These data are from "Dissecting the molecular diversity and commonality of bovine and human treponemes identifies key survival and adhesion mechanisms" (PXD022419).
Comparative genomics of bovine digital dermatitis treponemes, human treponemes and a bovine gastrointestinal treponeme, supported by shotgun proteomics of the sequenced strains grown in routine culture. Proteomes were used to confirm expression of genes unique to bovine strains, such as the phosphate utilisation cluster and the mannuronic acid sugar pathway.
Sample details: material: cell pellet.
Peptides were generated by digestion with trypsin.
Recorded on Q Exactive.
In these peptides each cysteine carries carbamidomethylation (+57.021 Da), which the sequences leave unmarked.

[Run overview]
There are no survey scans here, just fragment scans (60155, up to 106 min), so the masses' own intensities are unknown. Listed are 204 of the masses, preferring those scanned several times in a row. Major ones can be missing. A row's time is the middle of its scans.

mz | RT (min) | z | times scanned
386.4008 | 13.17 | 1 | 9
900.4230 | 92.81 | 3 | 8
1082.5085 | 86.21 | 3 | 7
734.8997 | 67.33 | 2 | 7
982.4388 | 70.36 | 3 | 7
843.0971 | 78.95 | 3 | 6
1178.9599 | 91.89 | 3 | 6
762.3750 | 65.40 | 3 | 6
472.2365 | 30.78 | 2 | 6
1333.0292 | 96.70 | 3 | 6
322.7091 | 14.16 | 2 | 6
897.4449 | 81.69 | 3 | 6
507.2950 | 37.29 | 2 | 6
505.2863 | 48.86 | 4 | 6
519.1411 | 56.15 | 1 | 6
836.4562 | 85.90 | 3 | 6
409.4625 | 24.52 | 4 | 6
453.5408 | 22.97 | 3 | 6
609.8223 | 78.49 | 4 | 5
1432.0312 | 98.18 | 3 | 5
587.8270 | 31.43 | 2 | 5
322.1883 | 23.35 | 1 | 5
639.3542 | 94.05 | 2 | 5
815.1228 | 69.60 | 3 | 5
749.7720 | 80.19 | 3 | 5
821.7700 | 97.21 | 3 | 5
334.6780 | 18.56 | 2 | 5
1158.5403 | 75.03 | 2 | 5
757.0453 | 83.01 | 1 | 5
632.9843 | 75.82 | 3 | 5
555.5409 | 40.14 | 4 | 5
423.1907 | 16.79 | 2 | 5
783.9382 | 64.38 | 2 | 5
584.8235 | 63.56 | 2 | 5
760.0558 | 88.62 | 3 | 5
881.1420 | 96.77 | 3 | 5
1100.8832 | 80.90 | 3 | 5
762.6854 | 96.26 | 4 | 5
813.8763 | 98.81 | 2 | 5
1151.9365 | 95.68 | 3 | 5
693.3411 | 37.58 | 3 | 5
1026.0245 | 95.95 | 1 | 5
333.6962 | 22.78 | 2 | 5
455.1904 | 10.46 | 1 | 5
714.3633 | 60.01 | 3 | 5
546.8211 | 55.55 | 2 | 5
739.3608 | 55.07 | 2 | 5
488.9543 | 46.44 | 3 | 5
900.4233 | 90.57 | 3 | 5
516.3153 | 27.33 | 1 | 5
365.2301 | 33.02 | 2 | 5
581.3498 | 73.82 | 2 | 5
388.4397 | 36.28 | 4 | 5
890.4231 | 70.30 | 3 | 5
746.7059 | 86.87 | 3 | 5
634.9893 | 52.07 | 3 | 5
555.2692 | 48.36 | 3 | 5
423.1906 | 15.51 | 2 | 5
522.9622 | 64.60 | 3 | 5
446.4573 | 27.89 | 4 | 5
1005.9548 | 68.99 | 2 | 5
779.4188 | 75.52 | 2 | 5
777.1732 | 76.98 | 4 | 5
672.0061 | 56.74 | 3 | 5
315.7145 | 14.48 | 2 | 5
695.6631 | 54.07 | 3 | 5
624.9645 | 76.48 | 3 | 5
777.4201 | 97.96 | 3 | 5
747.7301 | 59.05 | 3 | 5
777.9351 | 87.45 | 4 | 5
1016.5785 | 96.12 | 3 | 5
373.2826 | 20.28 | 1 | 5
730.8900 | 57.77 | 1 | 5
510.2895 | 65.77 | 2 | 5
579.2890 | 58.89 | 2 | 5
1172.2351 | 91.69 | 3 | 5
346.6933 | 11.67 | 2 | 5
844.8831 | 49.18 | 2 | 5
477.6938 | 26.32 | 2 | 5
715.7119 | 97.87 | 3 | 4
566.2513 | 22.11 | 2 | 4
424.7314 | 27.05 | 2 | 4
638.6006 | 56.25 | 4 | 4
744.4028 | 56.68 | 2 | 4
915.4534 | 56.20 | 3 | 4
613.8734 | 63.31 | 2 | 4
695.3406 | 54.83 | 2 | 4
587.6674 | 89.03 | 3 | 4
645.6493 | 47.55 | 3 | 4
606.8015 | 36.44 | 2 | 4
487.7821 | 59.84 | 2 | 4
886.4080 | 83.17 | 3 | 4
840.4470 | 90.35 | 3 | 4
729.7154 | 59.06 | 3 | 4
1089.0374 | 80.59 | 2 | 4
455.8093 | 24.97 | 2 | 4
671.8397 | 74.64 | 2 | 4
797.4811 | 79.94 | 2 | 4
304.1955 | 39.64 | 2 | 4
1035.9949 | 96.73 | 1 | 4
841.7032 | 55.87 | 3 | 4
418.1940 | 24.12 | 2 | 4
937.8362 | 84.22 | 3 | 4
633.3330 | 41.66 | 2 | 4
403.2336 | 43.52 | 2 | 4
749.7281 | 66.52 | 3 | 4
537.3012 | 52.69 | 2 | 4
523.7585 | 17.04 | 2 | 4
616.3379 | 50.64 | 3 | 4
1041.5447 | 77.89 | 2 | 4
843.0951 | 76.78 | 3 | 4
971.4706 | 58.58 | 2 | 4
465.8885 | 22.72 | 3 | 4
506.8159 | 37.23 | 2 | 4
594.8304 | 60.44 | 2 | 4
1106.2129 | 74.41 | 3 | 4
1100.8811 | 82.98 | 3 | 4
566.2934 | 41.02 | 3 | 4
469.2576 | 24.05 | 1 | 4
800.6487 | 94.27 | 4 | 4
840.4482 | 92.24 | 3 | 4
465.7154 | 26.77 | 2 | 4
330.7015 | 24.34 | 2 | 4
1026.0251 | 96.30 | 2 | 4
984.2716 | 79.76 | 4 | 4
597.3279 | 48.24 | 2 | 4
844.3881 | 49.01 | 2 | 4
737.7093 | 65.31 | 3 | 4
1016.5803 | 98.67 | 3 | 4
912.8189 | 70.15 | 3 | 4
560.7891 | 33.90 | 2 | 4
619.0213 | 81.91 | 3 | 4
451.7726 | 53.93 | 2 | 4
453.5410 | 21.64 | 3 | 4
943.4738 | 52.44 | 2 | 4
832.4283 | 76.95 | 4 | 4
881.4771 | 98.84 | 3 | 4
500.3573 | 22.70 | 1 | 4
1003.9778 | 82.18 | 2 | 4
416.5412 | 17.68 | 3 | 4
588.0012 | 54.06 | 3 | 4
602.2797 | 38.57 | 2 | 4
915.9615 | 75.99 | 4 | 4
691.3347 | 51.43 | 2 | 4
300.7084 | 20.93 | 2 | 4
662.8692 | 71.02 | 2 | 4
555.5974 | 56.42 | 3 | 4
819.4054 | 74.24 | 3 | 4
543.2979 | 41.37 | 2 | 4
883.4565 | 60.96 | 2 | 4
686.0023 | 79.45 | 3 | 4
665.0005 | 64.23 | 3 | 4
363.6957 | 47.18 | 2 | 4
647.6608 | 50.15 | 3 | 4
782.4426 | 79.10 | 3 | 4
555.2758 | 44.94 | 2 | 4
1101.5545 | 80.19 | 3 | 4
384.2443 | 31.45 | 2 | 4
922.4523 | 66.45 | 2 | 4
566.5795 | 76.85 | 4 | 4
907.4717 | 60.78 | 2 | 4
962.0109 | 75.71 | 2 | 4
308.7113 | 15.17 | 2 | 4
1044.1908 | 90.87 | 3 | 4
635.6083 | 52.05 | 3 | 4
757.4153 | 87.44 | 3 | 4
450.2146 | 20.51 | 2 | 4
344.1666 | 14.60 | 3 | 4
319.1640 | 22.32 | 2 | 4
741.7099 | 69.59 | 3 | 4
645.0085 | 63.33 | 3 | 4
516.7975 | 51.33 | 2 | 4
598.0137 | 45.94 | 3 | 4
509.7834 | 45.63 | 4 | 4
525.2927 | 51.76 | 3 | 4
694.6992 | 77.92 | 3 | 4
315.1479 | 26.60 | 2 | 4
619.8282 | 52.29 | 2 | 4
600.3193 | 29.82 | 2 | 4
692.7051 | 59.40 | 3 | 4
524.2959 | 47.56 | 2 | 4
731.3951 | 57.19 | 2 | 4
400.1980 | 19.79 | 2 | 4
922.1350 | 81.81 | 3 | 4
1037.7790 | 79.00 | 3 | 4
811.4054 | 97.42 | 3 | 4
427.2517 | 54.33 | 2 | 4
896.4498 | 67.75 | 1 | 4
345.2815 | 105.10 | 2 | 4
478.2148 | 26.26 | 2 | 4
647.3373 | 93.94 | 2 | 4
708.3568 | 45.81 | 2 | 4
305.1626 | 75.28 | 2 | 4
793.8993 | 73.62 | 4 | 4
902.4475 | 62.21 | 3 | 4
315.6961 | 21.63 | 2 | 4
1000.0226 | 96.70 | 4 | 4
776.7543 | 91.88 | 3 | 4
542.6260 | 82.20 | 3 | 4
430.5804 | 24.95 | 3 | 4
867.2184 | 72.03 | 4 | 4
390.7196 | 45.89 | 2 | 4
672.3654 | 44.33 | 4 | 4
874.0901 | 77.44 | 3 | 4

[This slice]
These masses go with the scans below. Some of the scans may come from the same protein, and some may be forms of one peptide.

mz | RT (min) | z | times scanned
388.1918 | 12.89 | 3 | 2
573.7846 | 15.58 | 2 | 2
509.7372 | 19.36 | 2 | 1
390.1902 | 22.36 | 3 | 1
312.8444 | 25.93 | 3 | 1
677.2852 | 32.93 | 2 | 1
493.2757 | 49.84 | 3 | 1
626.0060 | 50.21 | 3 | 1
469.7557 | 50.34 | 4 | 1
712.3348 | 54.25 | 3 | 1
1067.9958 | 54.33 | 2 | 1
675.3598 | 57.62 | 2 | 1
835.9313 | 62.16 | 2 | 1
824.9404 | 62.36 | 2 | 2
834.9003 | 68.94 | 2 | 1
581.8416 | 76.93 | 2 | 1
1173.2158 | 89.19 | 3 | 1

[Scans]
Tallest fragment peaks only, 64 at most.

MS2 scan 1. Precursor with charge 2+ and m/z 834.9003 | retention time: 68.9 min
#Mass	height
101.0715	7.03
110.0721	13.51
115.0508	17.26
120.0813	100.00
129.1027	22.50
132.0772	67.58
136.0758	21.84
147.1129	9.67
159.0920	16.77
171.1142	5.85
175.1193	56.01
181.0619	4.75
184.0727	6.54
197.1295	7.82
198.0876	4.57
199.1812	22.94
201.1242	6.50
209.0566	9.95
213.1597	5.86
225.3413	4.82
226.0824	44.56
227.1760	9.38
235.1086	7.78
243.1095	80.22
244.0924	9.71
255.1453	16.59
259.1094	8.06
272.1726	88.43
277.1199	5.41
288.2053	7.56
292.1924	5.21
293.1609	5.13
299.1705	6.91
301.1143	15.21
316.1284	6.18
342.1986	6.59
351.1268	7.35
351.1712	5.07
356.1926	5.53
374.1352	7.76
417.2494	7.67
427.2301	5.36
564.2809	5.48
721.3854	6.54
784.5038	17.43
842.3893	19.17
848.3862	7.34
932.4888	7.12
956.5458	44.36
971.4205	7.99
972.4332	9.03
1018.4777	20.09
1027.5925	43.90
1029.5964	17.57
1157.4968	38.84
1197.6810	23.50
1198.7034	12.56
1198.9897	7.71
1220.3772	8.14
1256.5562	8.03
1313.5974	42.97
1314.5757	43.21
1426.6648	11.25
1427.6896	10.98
Call: NQIGVWEFMYEPR - 0.99
From: Methyltransferase (FUT82_14650, A0AAE6IVX1, Treponema phagedenis)
Interpreted peaks:
101.0715,immonium Q
120.0813,immonium F
136.0758,immonium Y
159.0920,immonium W
171.1142,IG internal
175.1193,y1
226.0824,b2-NH3
243.1095,b2
255.1453,y2-NH3
259.1094,EF-H2O internal
272.1726,y2
277.1199,EF internal
299.1705,QIG internal
316.1284,WE internal
356.1926,b3
564.2809,y4
842.3893,y6
971.4205,y7
1157.4968,y8
1256.5562,y9
1313.5974,y10
1426.6648,y11

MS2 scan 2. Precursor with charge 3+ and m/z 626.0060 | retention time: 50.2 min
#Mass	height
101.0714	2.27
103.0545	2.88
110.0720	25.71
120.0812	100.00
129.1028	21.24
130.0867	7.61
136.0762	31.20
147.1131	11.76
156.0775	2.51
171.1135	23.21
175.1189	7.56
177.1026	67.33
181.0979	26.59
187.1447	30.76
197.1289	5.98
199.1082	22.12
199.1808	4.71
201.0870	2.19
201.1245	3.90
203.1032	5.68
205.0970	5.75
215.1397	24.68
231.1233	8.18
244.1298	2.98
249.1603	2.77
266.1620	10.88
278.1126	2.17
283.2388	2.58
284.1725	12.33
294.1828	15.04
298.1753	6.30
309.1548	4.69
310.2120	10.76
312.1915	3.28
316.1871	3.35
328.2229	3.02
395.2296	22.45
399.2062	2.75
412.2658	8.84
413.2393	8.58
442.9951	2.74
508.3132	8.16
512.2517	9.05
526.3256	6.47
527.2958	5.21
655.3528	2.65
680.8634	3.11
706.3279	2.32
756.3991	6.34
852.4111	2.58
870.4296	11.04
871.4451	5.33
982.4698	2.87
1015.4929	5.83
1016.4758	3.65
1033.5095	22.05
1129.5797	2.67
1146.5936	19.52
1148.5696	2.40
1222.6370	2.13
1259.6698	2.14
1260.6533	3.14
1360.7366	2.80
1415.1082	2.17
Call: GFPTLTIIYNTQDKHK - 0.99
From: Peptide ABC transporter substrate-binding protein (FUT82_11305, A0AAE6IUE4, Treponema phagedenis)
Interpreted peaks:
101.0714,immonium Q
110.0720,immonium H
120.0812,immonium F
129.1028,y1-H2O
130.0867,y1-NH3
136.0762,immonium Y
147.1131,y1
171.1135,PT-CO internal
177.1026,a2
181.0979,PT-H2O internal
187.1447,TL-CO internal
197.1289,TL-H2O internal
199.1082,PT internal
205.0970,b2
215.1397,TL internal
244.1298,DK internal
266.1620,y2-H2O
278.1126,YN internal
284.1725,y2
294.1828,PTL-H2O internal
298.1753,TLT-H2O internal
310.2120,LTI-H2O internal
312.1915,PTL internal
316.1871,TLT internal
328.2229,LTI internal
412.2658,y3
413.2393,PTLT internal
526.3256,PTLTI internal
527.2958,y4
655.3528,y5
680.8634,y11(2+)
756.3991,y6
1015.4929,y8-H2O
1016.4758,y8-NH3
1033.5095,y8
1129.5797,y9-NH3
1146.5936,y9
1259.6698,y10
1360.7366,y11

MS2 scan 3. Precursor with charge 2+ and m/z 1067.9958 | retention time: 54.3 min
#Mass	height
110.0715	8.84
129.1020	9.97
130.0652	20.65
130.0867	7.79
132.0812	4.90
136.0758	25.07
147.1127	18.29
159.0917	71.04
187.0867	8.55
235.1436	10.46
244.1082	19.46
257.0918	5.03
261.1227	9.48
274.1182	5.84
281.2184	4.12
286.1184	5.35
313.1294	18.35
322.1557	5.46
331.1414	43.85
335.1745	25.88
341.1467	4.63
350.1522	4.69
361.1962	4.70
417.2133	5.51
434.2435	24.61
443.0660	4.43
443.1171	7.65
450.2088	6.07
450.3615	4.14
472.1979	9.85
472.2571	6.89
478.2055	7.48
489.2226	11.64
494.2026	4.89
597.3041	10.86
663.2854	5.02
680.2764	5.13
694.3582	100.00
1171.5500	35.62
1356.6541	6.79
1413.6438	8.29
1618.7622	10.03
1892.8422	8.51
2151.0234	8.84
Call: WSGWYVNAPDQHPYVGMK - 0.99
From: Peptide ABC transporter substrate-binding protein (FUT82_11305, A0AAE6IUE4, Treponema phagedenis)
Interpreted peaks:
110.0715,immonium H
129.1020,y1-H2O
130.0867,y1-NH3
136.0758,immonium Y
147.1127,y1
159.0917,immonium W
244.1082,GW internal
261.1227,y2-NH3
274.1182,b2
313.1294,b3-H2O
322.1557,WY-CO internal
331.1414,b3
335.1745,y3
341.1467,PDQ internal
350.1522,WY internal
417.2133,y4-NH3
434.2435,y4
478.2055,PDQH internal
494.2026,SGWY internal
597.3041,y5
680.2764,b5
694.3582,y6
1171.5500,y10
1356.6541,y12
1618.7622,y14

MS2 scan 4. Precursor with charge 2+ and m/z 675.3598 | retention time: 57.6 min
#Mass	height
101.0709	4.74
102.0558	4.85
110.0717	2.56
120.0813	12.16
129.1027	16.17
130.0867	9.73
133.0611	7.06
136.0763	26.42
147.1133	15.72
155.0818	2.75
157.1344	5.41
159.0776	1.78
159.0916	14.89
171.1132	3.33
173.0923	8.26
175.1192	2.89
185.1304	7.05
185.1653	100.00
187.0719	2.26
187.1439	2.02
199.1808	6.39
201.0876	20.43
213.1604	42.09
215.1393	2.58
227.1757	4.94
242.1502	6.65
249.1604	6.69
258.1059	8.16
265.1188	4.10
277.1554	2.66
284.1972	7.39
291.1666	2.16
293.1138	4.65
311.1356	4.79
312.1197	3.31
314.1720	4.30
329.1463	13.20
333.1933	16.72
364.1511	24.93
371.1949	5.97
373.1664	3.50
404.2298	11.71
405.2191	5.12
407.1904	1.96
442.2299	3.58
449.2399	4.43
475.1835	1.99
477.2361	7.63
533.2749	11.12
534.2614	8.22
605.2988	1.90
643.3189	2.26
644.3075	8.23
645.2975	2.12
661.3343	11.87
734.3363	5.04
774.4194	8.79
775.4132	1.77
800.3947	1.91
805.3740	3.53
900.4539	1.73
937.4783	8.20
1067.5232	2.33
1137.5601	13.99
Call: VIAEYIQEAWK - 0.99
From: Peptide ABC transporter substrate-binding protein (FUT82_11305, A0AAE6IUE4, Treponema phagedenis)
Interpreted peaks:
101.0709,immonium Q
102.0558,immonium E
129.1027,y1-H2O
130.0867,y1-NH3
136.0763,immonium Y
147.1133,y1
157.1344,IA-CO internal
159.0916,immonium W
173.0923,AE-CO internal
185.1304,IA internal
185.1653,a2
201.0876,AE internal
213.1604,b2
242.1502,IQ internal
249.1604,YI-CO internal
265.1188,EY-CO internal
277.1554,YI internal
284.1972,b3
293.1138,EY internal
311.1356,QEA-H2O internal
314.1720,IAE internal
329.1463,QEA internal
333.1933,y2
364.1511,AEY internal
371.1949,IQE internal
404.2298,y3
442.2299,IQEA internal
477.2361,IAEY internal
533.2749,y4
534.2614,EYIQ internal
643.3189,y5-H2O
644.3075,y5-NH3
661.3343,y5
774.4194,y6
937.4783,y7
1137.5601,y9

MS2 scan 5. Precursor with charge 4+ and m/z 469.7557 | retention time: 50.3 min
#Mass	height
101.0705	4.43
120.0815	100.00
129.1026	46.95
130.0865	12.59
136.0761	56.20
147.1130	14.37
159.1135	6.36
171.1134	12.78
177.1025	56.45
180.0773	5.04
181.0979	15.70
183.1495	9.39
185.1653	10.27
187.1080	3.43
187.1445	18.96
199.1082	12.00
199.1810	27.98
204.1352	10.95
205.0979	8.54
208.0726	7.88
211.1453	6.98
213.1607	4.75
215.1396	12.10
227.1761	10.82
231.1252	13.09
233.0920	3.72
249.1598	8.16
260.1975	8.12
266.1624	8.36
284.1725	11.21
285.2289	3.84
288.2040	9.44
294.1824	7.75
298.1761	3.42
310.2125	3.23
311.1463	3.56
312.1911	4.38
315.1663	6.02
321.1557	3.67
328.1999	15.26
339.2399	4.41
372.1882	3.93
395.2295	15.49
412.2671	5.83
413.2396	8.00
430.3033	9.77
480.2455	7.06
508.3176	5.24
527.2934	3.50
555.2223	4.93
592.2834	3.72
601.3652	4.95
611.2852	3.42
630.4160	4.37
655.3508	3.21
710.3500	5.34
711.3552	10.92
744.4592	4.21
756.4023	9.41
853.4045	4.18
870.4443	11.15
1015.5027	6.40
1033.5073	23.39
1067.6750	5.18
Same neutral mass as scan 2, in a different charge state and at about the same time. The peaks in common include that scan's b2, y1, y2, y3, y4, y5, y6 and y8.
Call: GFPTLTIIYNTQDKHK - 0.99
From: Peptide ABC transporter substrate-binding protein (FUT82_11305, A0AAE6IUE4, Treponema phagedenis)
Interpreted peaks:
101.0705,immonium Q
120.0815,immonium F
129.1026,y1-H2O
130.0865,y1-NH3
136.0761,immonium Y
147.1130,y1
171.1134,PT-CO internal
177.1025,a2
181.0979,PT-H2O internal
187.1445,TL-CO internal
199.1082,PT internal
199.1810,II-CO internal
205.0979,b2
215.1396,TL internal
227.1761,II internal
266.1624,y2-H2O
284.1725,y2
294.1824,PTL-H2O internal
312.1911,PTL internal
372.1882,QDK internal
412.2671,y3
413.2396,PTLT internal
527.2934,y4
655.3508,y5
756.4023,y6
870.4443,y7
1015.5027,y8-H2O
1033.5073,y8

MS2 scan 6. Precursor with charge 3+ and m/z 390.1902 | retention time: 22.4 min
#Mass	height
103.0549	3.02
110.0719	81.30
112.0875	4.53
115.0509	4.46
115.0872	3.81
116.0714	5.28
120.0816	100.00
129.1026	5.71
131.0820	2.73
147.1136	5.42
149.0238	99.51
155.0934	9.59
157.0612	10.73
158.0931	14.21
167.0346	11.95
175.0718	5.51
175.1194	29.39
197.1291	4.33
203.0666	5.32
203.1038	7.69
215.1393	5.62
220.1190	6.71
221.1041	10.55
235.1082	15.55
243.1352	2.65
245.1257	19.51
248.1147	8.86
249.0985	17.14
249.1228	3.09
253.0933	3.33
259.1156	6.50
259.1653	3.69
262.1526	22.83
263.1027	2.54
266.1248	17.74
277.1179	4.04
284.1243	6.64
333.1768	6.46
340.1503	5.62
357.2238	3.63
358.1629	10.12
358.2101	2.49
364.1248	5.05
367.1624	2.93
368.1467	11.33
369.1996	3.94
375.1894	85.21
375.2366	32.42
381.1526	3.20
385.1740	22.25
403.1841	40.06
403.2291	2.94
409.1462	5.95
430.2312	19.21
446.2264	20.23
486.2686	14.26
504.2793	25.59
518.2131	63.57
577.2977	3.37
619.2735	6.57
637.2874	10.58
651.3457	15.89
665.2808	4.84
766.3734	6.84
Call: HQHDFEISR - 0.99
From: Peptide ABC transporter substrate-binding protein (FUT82_11305, A0AAE6IUE4, Treponema phagedenis)
Interpreted peaks:
110.0719,immonium H
112.0875,immonium R-NH3
120.0816,immonium F
158.0931,y1-NH3
175.1194,y1
215.1393,EI-CO internal
235.1082,DF-CO internal
243.1352,EI internal
245.1257,y2-NH3
248.1147,b2-H2O
249.0985,b2-NH3
249.1228,FE-CO internal
253.0933,HD internal
262.1526,y2
263.1027,DF internal
266.1248,b2
277.1179,FE internal
357.2238,y3-H2O
358.2101,y3-NH3
375.1894,a3
375.2366,y3
381.1526,QHD internal
385.1740,b3-H2O
403.1841,b3
486.2686,y4-H2O
504.2793,y4
518.2131,b4
637.2874,a5
651.3457,y5
665.2808,b5
766.3734,y6

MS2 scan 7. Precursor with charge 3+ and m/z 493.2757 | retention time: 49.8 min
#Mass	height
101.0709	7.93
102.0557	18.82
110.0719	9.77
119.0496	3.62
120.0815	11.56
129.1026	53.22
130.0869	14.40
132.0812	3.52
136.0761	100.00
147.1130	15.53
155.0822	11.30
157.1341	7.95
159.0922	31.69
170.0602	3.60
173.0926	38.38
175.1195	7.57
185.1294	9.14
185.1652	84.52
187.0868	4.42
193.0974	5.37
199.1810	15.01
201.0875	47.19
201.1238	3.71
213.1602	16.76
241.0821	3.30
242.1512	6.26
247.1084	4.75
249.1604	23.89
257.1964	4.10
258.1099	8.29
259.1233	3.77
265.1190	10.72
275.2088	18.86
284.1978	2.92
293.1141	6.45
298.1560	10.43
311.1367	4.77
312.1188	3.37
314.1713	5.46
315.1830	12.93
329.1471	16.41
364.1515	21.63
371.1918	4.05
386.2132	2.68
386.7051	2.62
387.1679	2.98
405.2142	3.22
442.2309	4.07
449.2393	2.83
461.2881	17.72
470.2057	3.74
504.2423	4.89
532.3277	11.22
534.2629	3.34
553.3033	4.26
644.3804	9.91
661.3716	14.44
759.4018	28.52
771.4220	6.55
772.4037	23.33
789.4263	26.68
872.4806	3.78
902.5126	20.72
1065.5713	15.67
Against scan 4, the neutral mass is about 128.10 Da heavier. The peaks in common include that scan's b2, b3 and y1. Moved by the same mass: scan 4's y2 to 461.2881 (y3 here), y3 to 532.3277 (y4 here), y4 to 661.3716 (y5 here), y5 to 789.4263 (y6 here), y6 to 902.5126 (y7 here).
Call: VIAEYIQEAWKK - 0.99
From: Peptide ABC transporter substrate-binding protein (FUT82_11305, A0AAE6IUE4, Treponema phagedenis)
Interpreted peaks:
101.0709,immonium Q
102.0557,immonium E
129.1026,y1-H2O
130.0869,y1-NH3
136.0761,immonium Y
147.1130,y1
157.1341,IA-CO internal
159.0922,immonium W
173.0926,AE-CO internal
185.1294,IA internal
185.1652,a2
201.0875,AE internal
213.1602,b2
242.1512,IQ internal
257.1964,y2-H2O
258.1099,QE internal
265.1190,EY-CO internal
275.2088,y2
284.1978,b3
293.1141,EY internal
311.1367,QEA-H2O internal
314.1713,IAE internal
315.1830,WK internal
329.1471,QEA internal
364.1515,AEY internal
371.1918,IQE internal
386.2132,y6-H2O(2+)
386.7051,y6-NH3(2+)
387.1679,EAW internal
405.2142,YIQ internal
442.2309,IQEA internal
461.2881,y3
532.3277,y4
661.3716,y5
771.4220,y6-H2O
772.4037,y6-NH3
789.4263,y6
902.5126,y7
1065.5713,y8

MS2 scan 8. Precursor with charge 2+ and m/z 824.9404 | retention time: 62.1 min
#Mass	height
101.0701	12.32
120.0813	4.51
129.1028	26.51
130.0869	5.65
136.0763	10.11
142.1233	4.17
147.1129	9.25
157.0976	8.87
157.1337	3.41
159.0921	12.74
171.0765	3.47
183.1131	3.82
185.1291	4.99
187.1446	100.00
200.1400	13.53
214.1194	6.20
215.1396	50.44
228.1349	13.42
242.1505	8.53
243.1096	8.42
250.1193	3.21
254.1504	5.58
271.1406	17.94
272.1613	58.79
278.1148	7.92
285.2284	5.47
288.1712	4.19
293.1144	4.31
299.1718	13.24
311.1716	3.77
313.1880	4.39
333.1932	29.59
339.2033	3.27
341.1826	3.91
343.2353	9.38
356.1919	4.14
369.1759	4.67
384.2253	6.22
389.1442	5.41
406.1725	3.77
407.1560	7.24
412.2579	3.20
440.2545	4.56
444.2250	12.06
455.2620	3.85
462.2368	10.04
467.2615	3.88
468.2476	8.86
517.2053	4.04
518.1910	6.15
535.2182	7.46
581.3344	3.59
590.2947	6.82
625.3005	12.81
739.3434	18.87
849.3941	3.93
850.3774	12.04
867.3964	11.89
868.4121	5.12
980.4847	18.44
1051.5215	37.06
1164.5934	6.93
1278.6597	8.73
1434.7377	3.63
Call: TLGVNIAIQNYEWK - 0.99
From: Peptide ABC transporter substrate-binding protein (FUT82_11305, A0AAE6IUE4, Treponema phagedenis)
Interpreted peaks:
101.0701,immonium Q
129.1028,y1-H2O
130.0869,y1-NH3
136.0763,immonium Y
147.1129,y1
157.0976,GV internal
157.1337,IA-CO internal
159.0921,immonium W
185.1291,IA internal
187.1446,a2
200.1400,NI-CO internal
214.1194,VN internal
215.1396,b2
228.1349,NI internal
242.1505,IQ internal
243.1096,QN internal
250.1193,NY-CO internal
254.1504,b3-H2O
271.1406,GVN internal
272.1613,b3
278.1148,NY internal
293.1144,YE internal
299.1718,NIA internal
313.1880,AIQ internal
333.1932,y2
356.1919,IQN internal
384.2253,LGVN internal
389.1442,NYE-H2O internal
406.1725,QNY internal
407.1560,NYE internal
412.2579,NIAI internal
444.2250,y3-H2O
462.2368,y3
467.2615,b5-H2O
468.2476,b5-NH3
535.2182,QNYE internal
581.3344,b6-NH3
625.3005,y4
739.3434,y5
849.3941,y6-H2O
850.3774,y6-NH3
867.3964,y6
980.4847,y7
1051.5215,y8
1278.6597,y10
1434.7377,y12

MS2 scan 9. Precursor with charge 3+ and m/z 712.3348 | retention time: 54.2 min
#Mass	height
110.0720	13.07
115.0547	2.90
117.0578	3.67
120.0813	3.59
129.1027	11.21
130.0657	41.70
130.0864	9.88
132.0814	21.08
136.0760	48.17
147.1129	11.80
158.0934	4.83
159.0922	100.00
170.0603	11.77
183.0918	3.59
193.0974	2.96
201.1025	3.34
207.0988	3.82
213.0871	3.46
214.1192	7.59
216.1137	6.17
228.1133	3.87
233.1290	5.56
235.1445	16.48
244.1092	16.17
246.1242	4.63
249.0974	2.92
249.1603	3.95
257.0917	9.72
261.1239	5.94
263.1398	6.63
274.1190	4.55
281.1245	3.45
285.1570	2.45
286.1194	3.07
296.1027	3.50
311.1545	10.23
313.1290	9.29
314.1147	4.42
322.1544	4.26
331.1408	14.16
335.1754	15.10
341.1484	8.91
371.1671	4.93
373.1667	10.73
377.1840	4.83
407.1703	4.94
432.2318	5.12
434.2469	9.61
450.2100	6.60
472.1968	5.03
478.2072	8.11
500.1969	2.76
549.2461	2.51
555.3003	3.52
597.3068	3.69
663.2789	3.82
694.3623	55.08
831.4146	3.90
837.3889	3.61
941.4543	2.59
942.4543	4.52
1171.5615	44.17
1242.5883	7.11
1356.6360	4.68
The same neutral mass as scan 3, in a different charge state and at about the same time. The peaks in common include that scan's b3, y1, y3, y4, y5, y6, y10 and y12.
Call: WSGWYVNAPDQHPYVGMK - 0.99
From: Peptide ABC transporter substrate-binding protein (FUT82_11305, A0AAE6IUE4, Treponema phagedenis)
Interpreted peaks:
110.0720,immonium H
129.1027,y1-H2O
130.0864,y1-NH3
136.0760,immonium Y
147.1129,y1
159.0922,immonium W
213.0871,PD internal
214.1192,VN internal
216.1137,GW-CO internal
235.1445,YV-CO internal
244.1092,GW internal
246.1242,a2
261.1239,y2-NH3
263.1398,YV internal
274.1190,b2
285.1570,VNA internal
313.1290,b3-H2O
331.1408,b3
335.1754,y3
341.1484,PDQ internal
377.1840,YVN internal
407.1703,GWY internal
434.2469,y4
478.2072,PDQH internal
597.3068,y5
694.3623,y6
831.4146,y7
942.4543,y8-NH3
1171.5615,y10
1242.5883,y11
1356.6360,y12

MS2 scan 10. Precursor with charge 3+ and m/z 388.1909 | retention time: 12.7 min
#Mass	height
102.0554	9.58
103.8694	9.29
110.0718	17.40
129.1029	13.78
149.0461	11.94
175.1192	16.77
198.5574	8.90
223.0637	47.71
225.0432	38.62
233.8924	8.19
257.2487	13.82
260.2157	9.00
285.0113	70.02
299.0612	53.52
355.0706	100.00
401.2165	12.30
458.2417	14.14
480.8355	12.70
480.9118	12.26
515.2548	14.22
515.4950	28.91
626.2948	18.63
Call: KAATM(ox)EGGPER - 0.90
From: Peptide ABC transporter substrate-binding protein (FUT82_11305, A0AAE6IUE4, Treponema phagedenis)
Interpreted peaks:
102.0554,immonium E
175.1192,y1
401.2165,y3
458.2417,y4
515.2548,y5
626.2948,y6-H2O

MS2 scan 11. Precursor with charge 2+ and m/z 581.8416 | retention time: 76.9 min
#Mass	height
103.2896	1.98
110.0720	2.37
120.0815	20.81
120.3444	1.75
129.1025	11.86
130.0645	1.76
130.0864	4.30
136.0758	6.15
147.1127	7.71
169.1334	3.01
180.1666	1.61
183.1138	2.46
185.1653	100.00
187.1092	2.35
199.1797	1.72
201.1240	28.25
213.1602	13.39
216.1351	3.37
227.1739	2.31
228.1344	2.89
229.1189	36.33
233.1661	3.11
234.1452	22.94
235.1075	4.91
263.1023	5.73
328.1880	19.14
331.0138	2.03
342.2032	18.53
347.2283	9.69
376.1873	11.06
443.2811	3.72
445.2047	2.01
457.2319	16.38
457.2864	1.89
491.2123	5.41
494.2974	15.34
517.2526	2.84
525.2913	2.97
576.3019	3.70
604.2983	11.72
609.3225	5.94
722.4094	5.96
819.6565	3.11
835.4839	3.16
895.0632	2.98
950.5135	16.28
Call: IVDEVIAYIK - 0.99
From: Uncharacterized conserved protein YqgV, UPF0045/DUF77 family (SAMN04487977_102131, A0A1H9CE09, Treponema bryantii)
Interpreted peaks:
129.1025,y1-H2O
130.0864,y1-NH3
136.0758,immonium Y
147.1127,y1
185.1653,a2
201.1240,EV-CO internal
213.1602,b2
229.1189,EV internal
235.1075,AY internal
328.1880,b3
342.2032,EVI internal
457.2319,b4
494.2974,y4
525.2913,y9(2+)
722.4094,b7-H2O
835.4839,y7
950.5135,y8

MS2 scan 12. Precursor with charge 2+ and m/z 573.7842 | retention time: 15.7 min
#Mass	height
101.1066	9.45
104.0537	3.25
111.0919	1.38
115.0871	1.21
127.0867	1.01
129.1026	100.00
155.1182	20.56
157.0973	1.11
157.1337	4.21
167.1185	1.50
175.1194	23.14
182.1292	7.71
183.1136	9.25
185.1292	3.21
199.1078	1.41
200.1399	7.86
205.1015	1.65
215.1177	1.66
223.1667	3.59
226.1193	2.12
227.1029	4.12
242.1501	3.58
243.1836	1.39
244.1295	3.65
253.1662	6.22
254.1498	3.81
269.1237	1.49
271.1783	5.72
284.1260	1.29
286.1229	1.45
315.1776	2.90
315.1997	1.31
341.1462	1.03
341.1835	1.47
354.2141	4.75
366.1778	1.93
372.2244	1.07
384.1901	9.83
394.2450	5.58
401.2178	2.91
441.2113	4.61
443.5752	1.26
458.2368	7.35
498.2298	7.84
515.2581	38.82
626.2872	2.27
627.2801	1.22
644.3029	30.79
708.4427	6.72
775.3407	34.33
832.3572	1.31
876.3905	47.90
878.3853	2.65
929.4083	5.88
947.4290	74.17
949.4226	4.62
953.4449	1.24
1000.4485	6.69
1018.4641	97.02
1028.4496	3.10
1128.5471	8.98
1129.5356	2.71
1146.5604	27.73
Relative to scan 10, the neutral mass is about 16.00 Da lighter. Recurring here: scan 10's y1, y3, y4 and y5.
Call: KAATMEGGPER - 0.99
From: Peptide ABC transporter substrate-binding protein (FUT82_11305, A0AAE6IUE4, Treponema phagedenis)
Interpreted peaks:
101.1066,a1
104.0537,immonium M
175.1194,y1
182.1292,b2-H2O
183.1136,b2-NH3
199.1078,PE-CO internal
200.1399,b2
226.1193,AAT-H2O internal
227.1029,PE internal
243.1836,a3
244.1295,AAT internal
253.1662,b3-H2O
254.1498,b3-NH3
271.1783,b3
284.1260,GPE internal
341.1462,EGGP internal
354.2141,b4-H2O
372.2244,b4
384.1901,y3-NH3
401.2178,y3
441.2113,y4-NH3
458.2368,y4
498.2298,y5-NH3
515.2581,y5
626.2872,y6-H2O
627.2801,y6-NH3
644.3029,y6
775.3407,y7
876.3905,y8
929.4083,y9-H2O
947.4290,y9
1000.4485,y10-H2O
1018.4641,y10
1146.5604,precursor

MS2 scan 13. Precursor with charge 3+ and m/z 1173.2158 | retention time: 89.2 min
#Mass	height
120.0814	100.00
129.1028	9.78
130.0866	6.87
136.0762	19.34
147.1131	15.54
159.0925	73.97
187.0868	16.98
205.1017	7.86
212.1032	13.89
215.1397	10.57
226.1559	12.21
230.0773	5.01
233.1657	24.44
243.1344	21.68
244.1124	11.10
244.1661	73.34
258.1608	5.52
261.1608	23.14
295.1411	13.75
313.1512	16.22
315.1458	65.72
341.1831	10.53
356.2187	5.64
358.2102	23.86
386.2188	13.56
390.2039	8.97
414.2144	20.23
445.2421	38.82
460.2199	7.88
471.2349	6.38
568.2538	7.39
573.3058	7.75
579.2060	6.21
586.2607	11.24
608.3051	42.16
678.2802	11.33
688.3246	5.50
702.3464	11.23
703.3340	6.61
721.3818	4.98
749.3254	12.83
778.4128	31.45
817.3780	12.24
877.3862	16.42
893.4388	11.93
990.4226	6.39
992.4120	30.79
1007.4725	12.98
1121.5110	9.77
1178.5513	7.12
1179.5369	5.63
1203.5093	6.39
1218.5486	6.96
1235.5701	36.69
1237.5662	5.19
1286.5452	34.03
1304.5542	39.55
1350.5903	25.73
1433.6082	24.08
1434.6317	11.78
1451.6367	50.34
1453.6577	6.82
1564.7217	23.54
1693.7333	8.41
Call: AGWVGDYQDPNTFLELFITDGGNNDGLYSNPK - 0.99
From: Peptide ABC transporter substrate-binding protein (FUT82_11305, A0AAE6IUE4, Treponema phagedenis)
Interpreted peaks:
120.0814,immonium F
129.1028,y1-H2O
130.0866,y1-NH3
136.0762,immonium Y
147.1131,y1
159.0925,immonium W
212.1032,PN internal
215.1397,IT internal
226.1559,y2-H2O
230.0773,ND internal
233.1657,FL-CO internal
243.1344,LE internal
244.1661,y2
261.1608,FL internal
295.1411,PNT-H2O internal
313.1512,PNT internal
315.1458,b3
341.1831,y3-NH3
356.2187,LEL internal
358.2102,y3
386.2188,a4
390.2039,FLE internal
414.2144,b4
445.2421,y4
460.2199,PNTF internal
471.2349,b5
568.2538,b6-H2O
573.3058,PNTFL internal
586.2607,b6
608.3051,y5
702.3464,PNTFLE internal
721.3818,y6
749.3254,b7
778.4128,y7
877.3862,b8
893.4388,y8
992.4120,b9
1007.4725,y9
1121.5110,y10
1178.5513,y11
1203.5093,b11
1218.5486,y12-NH3
1235.5701,y12
1286.5452,b12-H2O
1304.5542,b12
1350.5903,y13
1433.6082,b13-H2O
1434.6317,y14-NH3
1451.6367,b13
1564.7217,b14
1693.7333,b15

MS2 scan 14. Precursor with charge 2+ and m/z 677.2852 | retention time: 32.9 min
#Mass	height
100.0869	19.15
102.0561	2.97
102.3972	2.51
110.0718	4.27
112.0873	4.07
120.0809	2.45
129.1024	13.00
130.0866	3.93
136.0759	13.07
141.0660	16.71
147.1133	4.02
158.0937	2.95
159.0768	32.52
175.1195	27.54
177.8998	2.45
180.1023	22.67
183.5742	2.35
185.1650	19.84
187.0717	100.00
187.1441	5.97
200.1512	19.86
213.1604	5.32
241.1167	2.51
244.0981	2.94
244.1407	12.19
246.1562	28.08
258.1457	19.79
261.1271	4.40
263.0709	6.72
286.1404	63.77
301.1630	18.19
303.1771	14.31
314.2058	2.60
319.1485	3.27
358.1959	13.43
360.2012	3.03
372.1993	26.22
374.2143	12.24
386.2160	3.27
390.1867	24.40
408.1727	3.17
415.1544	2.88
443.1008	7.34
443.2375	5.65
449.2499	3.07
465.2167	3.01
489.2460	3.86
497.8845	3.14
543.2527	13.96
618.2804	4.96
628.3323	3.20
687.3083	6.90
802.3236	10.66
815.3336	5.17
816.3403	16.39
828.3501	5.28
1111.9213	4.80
Call: unassigned

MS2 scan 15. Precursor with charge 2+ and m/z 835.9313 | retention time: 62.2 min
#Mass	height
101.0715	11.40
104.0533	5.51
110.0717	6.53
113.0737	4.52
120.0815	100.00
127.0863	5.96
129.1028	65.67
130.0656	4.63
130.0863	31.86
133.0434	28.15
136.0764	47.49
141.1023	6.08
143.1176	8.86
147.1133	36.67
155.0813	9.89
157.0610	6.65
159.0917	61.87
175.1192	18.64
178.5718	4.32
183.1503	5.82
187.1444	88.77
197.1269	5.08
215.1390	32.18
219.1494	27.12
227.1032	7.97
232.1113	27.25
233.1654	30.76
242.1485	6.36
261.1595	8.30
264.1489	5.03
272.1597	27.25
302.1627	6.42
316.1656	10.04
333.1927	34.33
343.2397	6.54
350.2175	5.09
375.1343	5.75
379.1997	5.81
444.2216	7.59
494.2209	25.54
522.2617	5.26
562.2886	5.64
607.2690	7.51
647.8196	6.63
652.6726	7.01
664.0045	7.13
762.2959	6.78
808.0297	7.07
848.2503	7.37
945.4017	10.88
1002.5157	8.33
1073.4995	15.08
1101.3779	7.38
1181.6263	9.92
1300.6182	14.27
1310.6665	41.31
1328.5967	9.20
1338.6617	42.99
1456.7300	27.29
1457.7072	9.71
Call: TLGVNIAIQNYEWK + a sodium ion in place of a proton (+21.982 Da) (site open) - 0.40
From: Peptide ABC transporter substrate-binding protein (FUT82_11305, A0AAE6IUE4, Treponema phagedenis), if the peptide is right
Interpreted peaks:
101.0715,immonium Q
129.1028,y1-H2O
130.0863,y1-NH3
136.0764,immonium Y
147.1133,y1
159.0917,immonium W
187.1444,a2
197.1269,b2-H2O
215.1390,b2
242.1485,IQ internal
272.1597,b3
316.1656,y2-NH3
333.1927,y2
1073.4995,y8
1300.6182,y10
1310.6665,a12
1338.6617,b12
1456.7300,y12

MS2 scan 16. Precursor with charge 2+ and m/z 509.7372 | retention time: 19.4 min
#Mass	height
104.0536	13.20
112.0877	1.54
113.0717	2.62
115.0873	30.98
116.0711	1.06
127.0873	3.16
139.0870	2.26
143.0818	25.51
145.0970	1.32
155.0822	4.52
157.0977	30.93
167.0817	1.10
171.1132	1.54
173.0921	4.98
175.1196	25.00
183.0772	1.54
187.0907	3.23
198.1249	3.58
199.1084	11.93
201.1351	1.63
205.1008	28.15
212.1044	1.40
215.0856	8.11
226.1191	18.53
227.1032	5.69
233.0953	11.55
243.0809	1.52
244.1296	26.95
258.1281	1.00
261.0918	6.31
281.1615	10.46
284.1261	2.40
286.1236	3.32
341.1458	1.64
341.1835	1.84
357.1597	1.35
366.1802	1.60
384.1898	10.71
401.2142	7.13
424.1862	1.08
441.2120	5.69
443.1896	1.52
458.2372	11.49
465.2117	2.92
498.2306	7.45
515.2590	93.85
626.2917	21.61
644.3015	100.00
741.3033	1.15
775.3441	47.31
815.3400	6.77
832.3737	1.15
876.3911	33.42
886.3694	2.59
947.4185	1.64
Relative to scan 12, the neutral mass is about 128.09 Da lighter. Recurring here: that scan's y1, y3, y4, y5, y6, y7 and y8. Moved by the same mass: scan 12's b3 to 143.0818 (b2 here), b4 to 244.1296 (b3 here).
Call: AATMEGGPER - 0.99
From: Peptide ABC transporter substrate-binding protein (FUT82_11305, A0AAE6IUE4, Treponema phagedenis)
Interpreted peaks:
104.0536,immonium M
112.0877,immonium R-NH3
115.0873,a2
127.0873,GP-CO internal
143.0818,b2
145.0970,AT-CO internal
155.0822,GP internal
173.0921,AT internal
175.1196,y1
199.1084,PE-CO internal
205.1008,TM-CO internal
212.1044,GGP internal
215.0856,TM-H2O internal
226.1191,b3-H2O
227.1032,PE internal
233.0953,TM internal
243.0809,ME-H2O internal
244.1296,b3
261.0918,ME internal
284.1261,GPE internal
341.1458,EGGP internal
357.1597,b4-H2O
384.1898,y3-NH3
401.2142,y3
441.2120,y4-NH3
458.2372,y4
465.2117,y9-H2O(2+)
498.2306,y5-NH3
515.2590,y5
626.2917,y6-H2O
644.3015,y6
775.3441,y7
876.3911,y8

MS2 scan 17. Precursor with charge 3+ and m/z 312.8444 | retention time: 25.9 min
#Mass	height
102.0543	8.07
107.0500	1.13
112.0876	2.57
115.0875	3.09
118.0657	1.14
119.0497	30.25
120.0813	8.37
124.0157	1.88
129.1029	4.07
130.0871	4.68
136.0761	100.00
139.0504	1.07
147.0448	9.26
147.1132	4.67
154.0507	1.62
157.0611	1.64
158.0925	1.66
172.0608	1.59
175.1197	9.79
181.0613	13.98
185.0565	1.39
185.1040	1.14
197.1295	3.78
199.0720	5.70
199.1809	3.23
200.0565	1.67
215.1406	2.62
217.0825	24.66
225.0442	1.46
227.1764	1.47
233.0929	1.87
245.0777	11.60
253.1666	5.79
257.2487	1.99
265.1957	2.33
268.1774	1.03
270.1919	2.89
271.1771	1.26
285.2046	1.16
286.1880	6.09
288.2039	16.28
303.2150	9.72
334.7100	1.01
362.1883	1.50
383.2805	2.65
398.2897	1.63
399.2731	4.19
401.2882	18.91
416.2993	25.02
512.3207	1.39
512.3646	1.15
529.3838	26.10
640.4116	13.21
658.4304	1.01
Call: YDELLRK - 0.99
From: Peptide ABC transporter substrate-binding protein (FUT82_11305, A0AAE6IUE4, Treponema phagedenis)
Interpreted peaks:
102.0543,immonium E
112.0876,immonium R-NH3
129.1029,y1-H2O
130.0871,y1-NH3
136.0761,immonium Y
147.1132,y1
199.1809,LL-CO internal
217.0825,DE-CO internal
227.1764,LL internal
245.0777,DE internal
265.1957,y4(2+)
270.1919,LR internal
285.2046,y2-H2O
286.1880,y2-NH3
303.2150,y2
383.2805,LLR internal
398.2897,y3-H2O
399.2731,y3-NH3
416.2993,y3
512.3207,ELLR internal
529.3838,y4
640.4116,y5-H2O
658.4304,y5

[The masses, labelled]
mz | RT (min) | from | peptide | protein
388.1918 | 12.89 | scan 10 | KAATM(ox)EGGPER | Peptide ABC transporter substrate-binding protein (A0AAE6IUE4)
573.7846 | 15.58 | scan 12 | KAATMEGGPER | Peptide ABC transporter substrate-binding protein (A0AAE6IUE4)
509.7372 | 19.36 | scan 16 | AATMEGGPER | Peptide ABC transporter substrate-binding protein (A0AAE6IUE4)
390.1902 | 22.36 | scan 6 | HQHDFEISR | Peptide ABC transporter substrate-binding protein (A0AAE6IUE4)
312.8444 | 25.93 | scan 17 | YDELLRK | Peptide ABC transporter substrate-binding protein (A0AAE6IUE4)
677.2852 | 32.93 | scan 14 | unknown | -
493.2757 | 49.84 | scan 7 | VIAEYIQEAWKK | Peptide ABC transporter substrate-binding protein (A0AAE6IUE4)
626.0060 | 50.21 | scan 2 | GFPTLTIIYNTQDKHK | Peptide ABC transporter substrate-binding protein (A0AAE6IUE4)
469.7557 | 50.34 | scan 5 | GFPTLTIIYNTQDKHK | Peptide ABC transporter substrate-binding protein (A0AAE6IUE4)
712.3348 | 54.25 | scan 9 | WSGWYVNAPDQHPYVGMK | Peptide ABC transporter substrate-binding protein (A0AAE6IUE4)
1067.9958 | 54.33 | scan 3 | WSGWYVNAPDQHPYVGMK | Peptide ABC transporter substrate-binding protein (A0AAE6IUE4)
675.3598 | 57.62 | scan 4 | VIAEYIQEAWK | Peptide ABC transporter substrate-binding protein (A0AAE6IUE4)
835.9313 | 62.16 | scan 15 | TLGVNIAIQNYEWK + a sodium ion in place of a proton (+21.982 Da) (site open) (only a guess) | Peptide ABC transporter substrate-binding protein (A0AAE6IUE4), if the peptide is right
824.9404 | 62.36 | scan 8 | TLGVNIAIQNYEWK | Peptide ABC transporter substrate-binding protein (A0AAE6IUE4)
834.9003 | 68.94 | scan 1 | NQIGVWEFMYEPR | Methyltransferase (A0AAE6IVX1)
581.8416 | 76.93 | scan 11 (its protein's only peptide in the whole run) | IVDEVIAYIK | Uncharacterized conserved protein YqgV, UPF0045/DUF77 family (A0A1H9CE09) (rests on one peptide)
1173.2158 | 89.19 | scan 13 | AGWVGDYQDPNTFLELFITDGGNNDGLYSNPK | Peptide ABC transporter substrate-binding protein (A0AAE6IUE4)

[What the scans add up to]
- Scans 2, 3, 4, 5, 6, 7, 8, 9, 10, 12, 13, 16 and 17: 10 peptides of Peptide ABC transporter substrate-binding protein (FUT82_11305, A0AAE6IUE4, Treponema phagedenis). These scans cover residues 370-411, 418-475 and 509-526 of its 529 residues. Scan 15 may belong here too.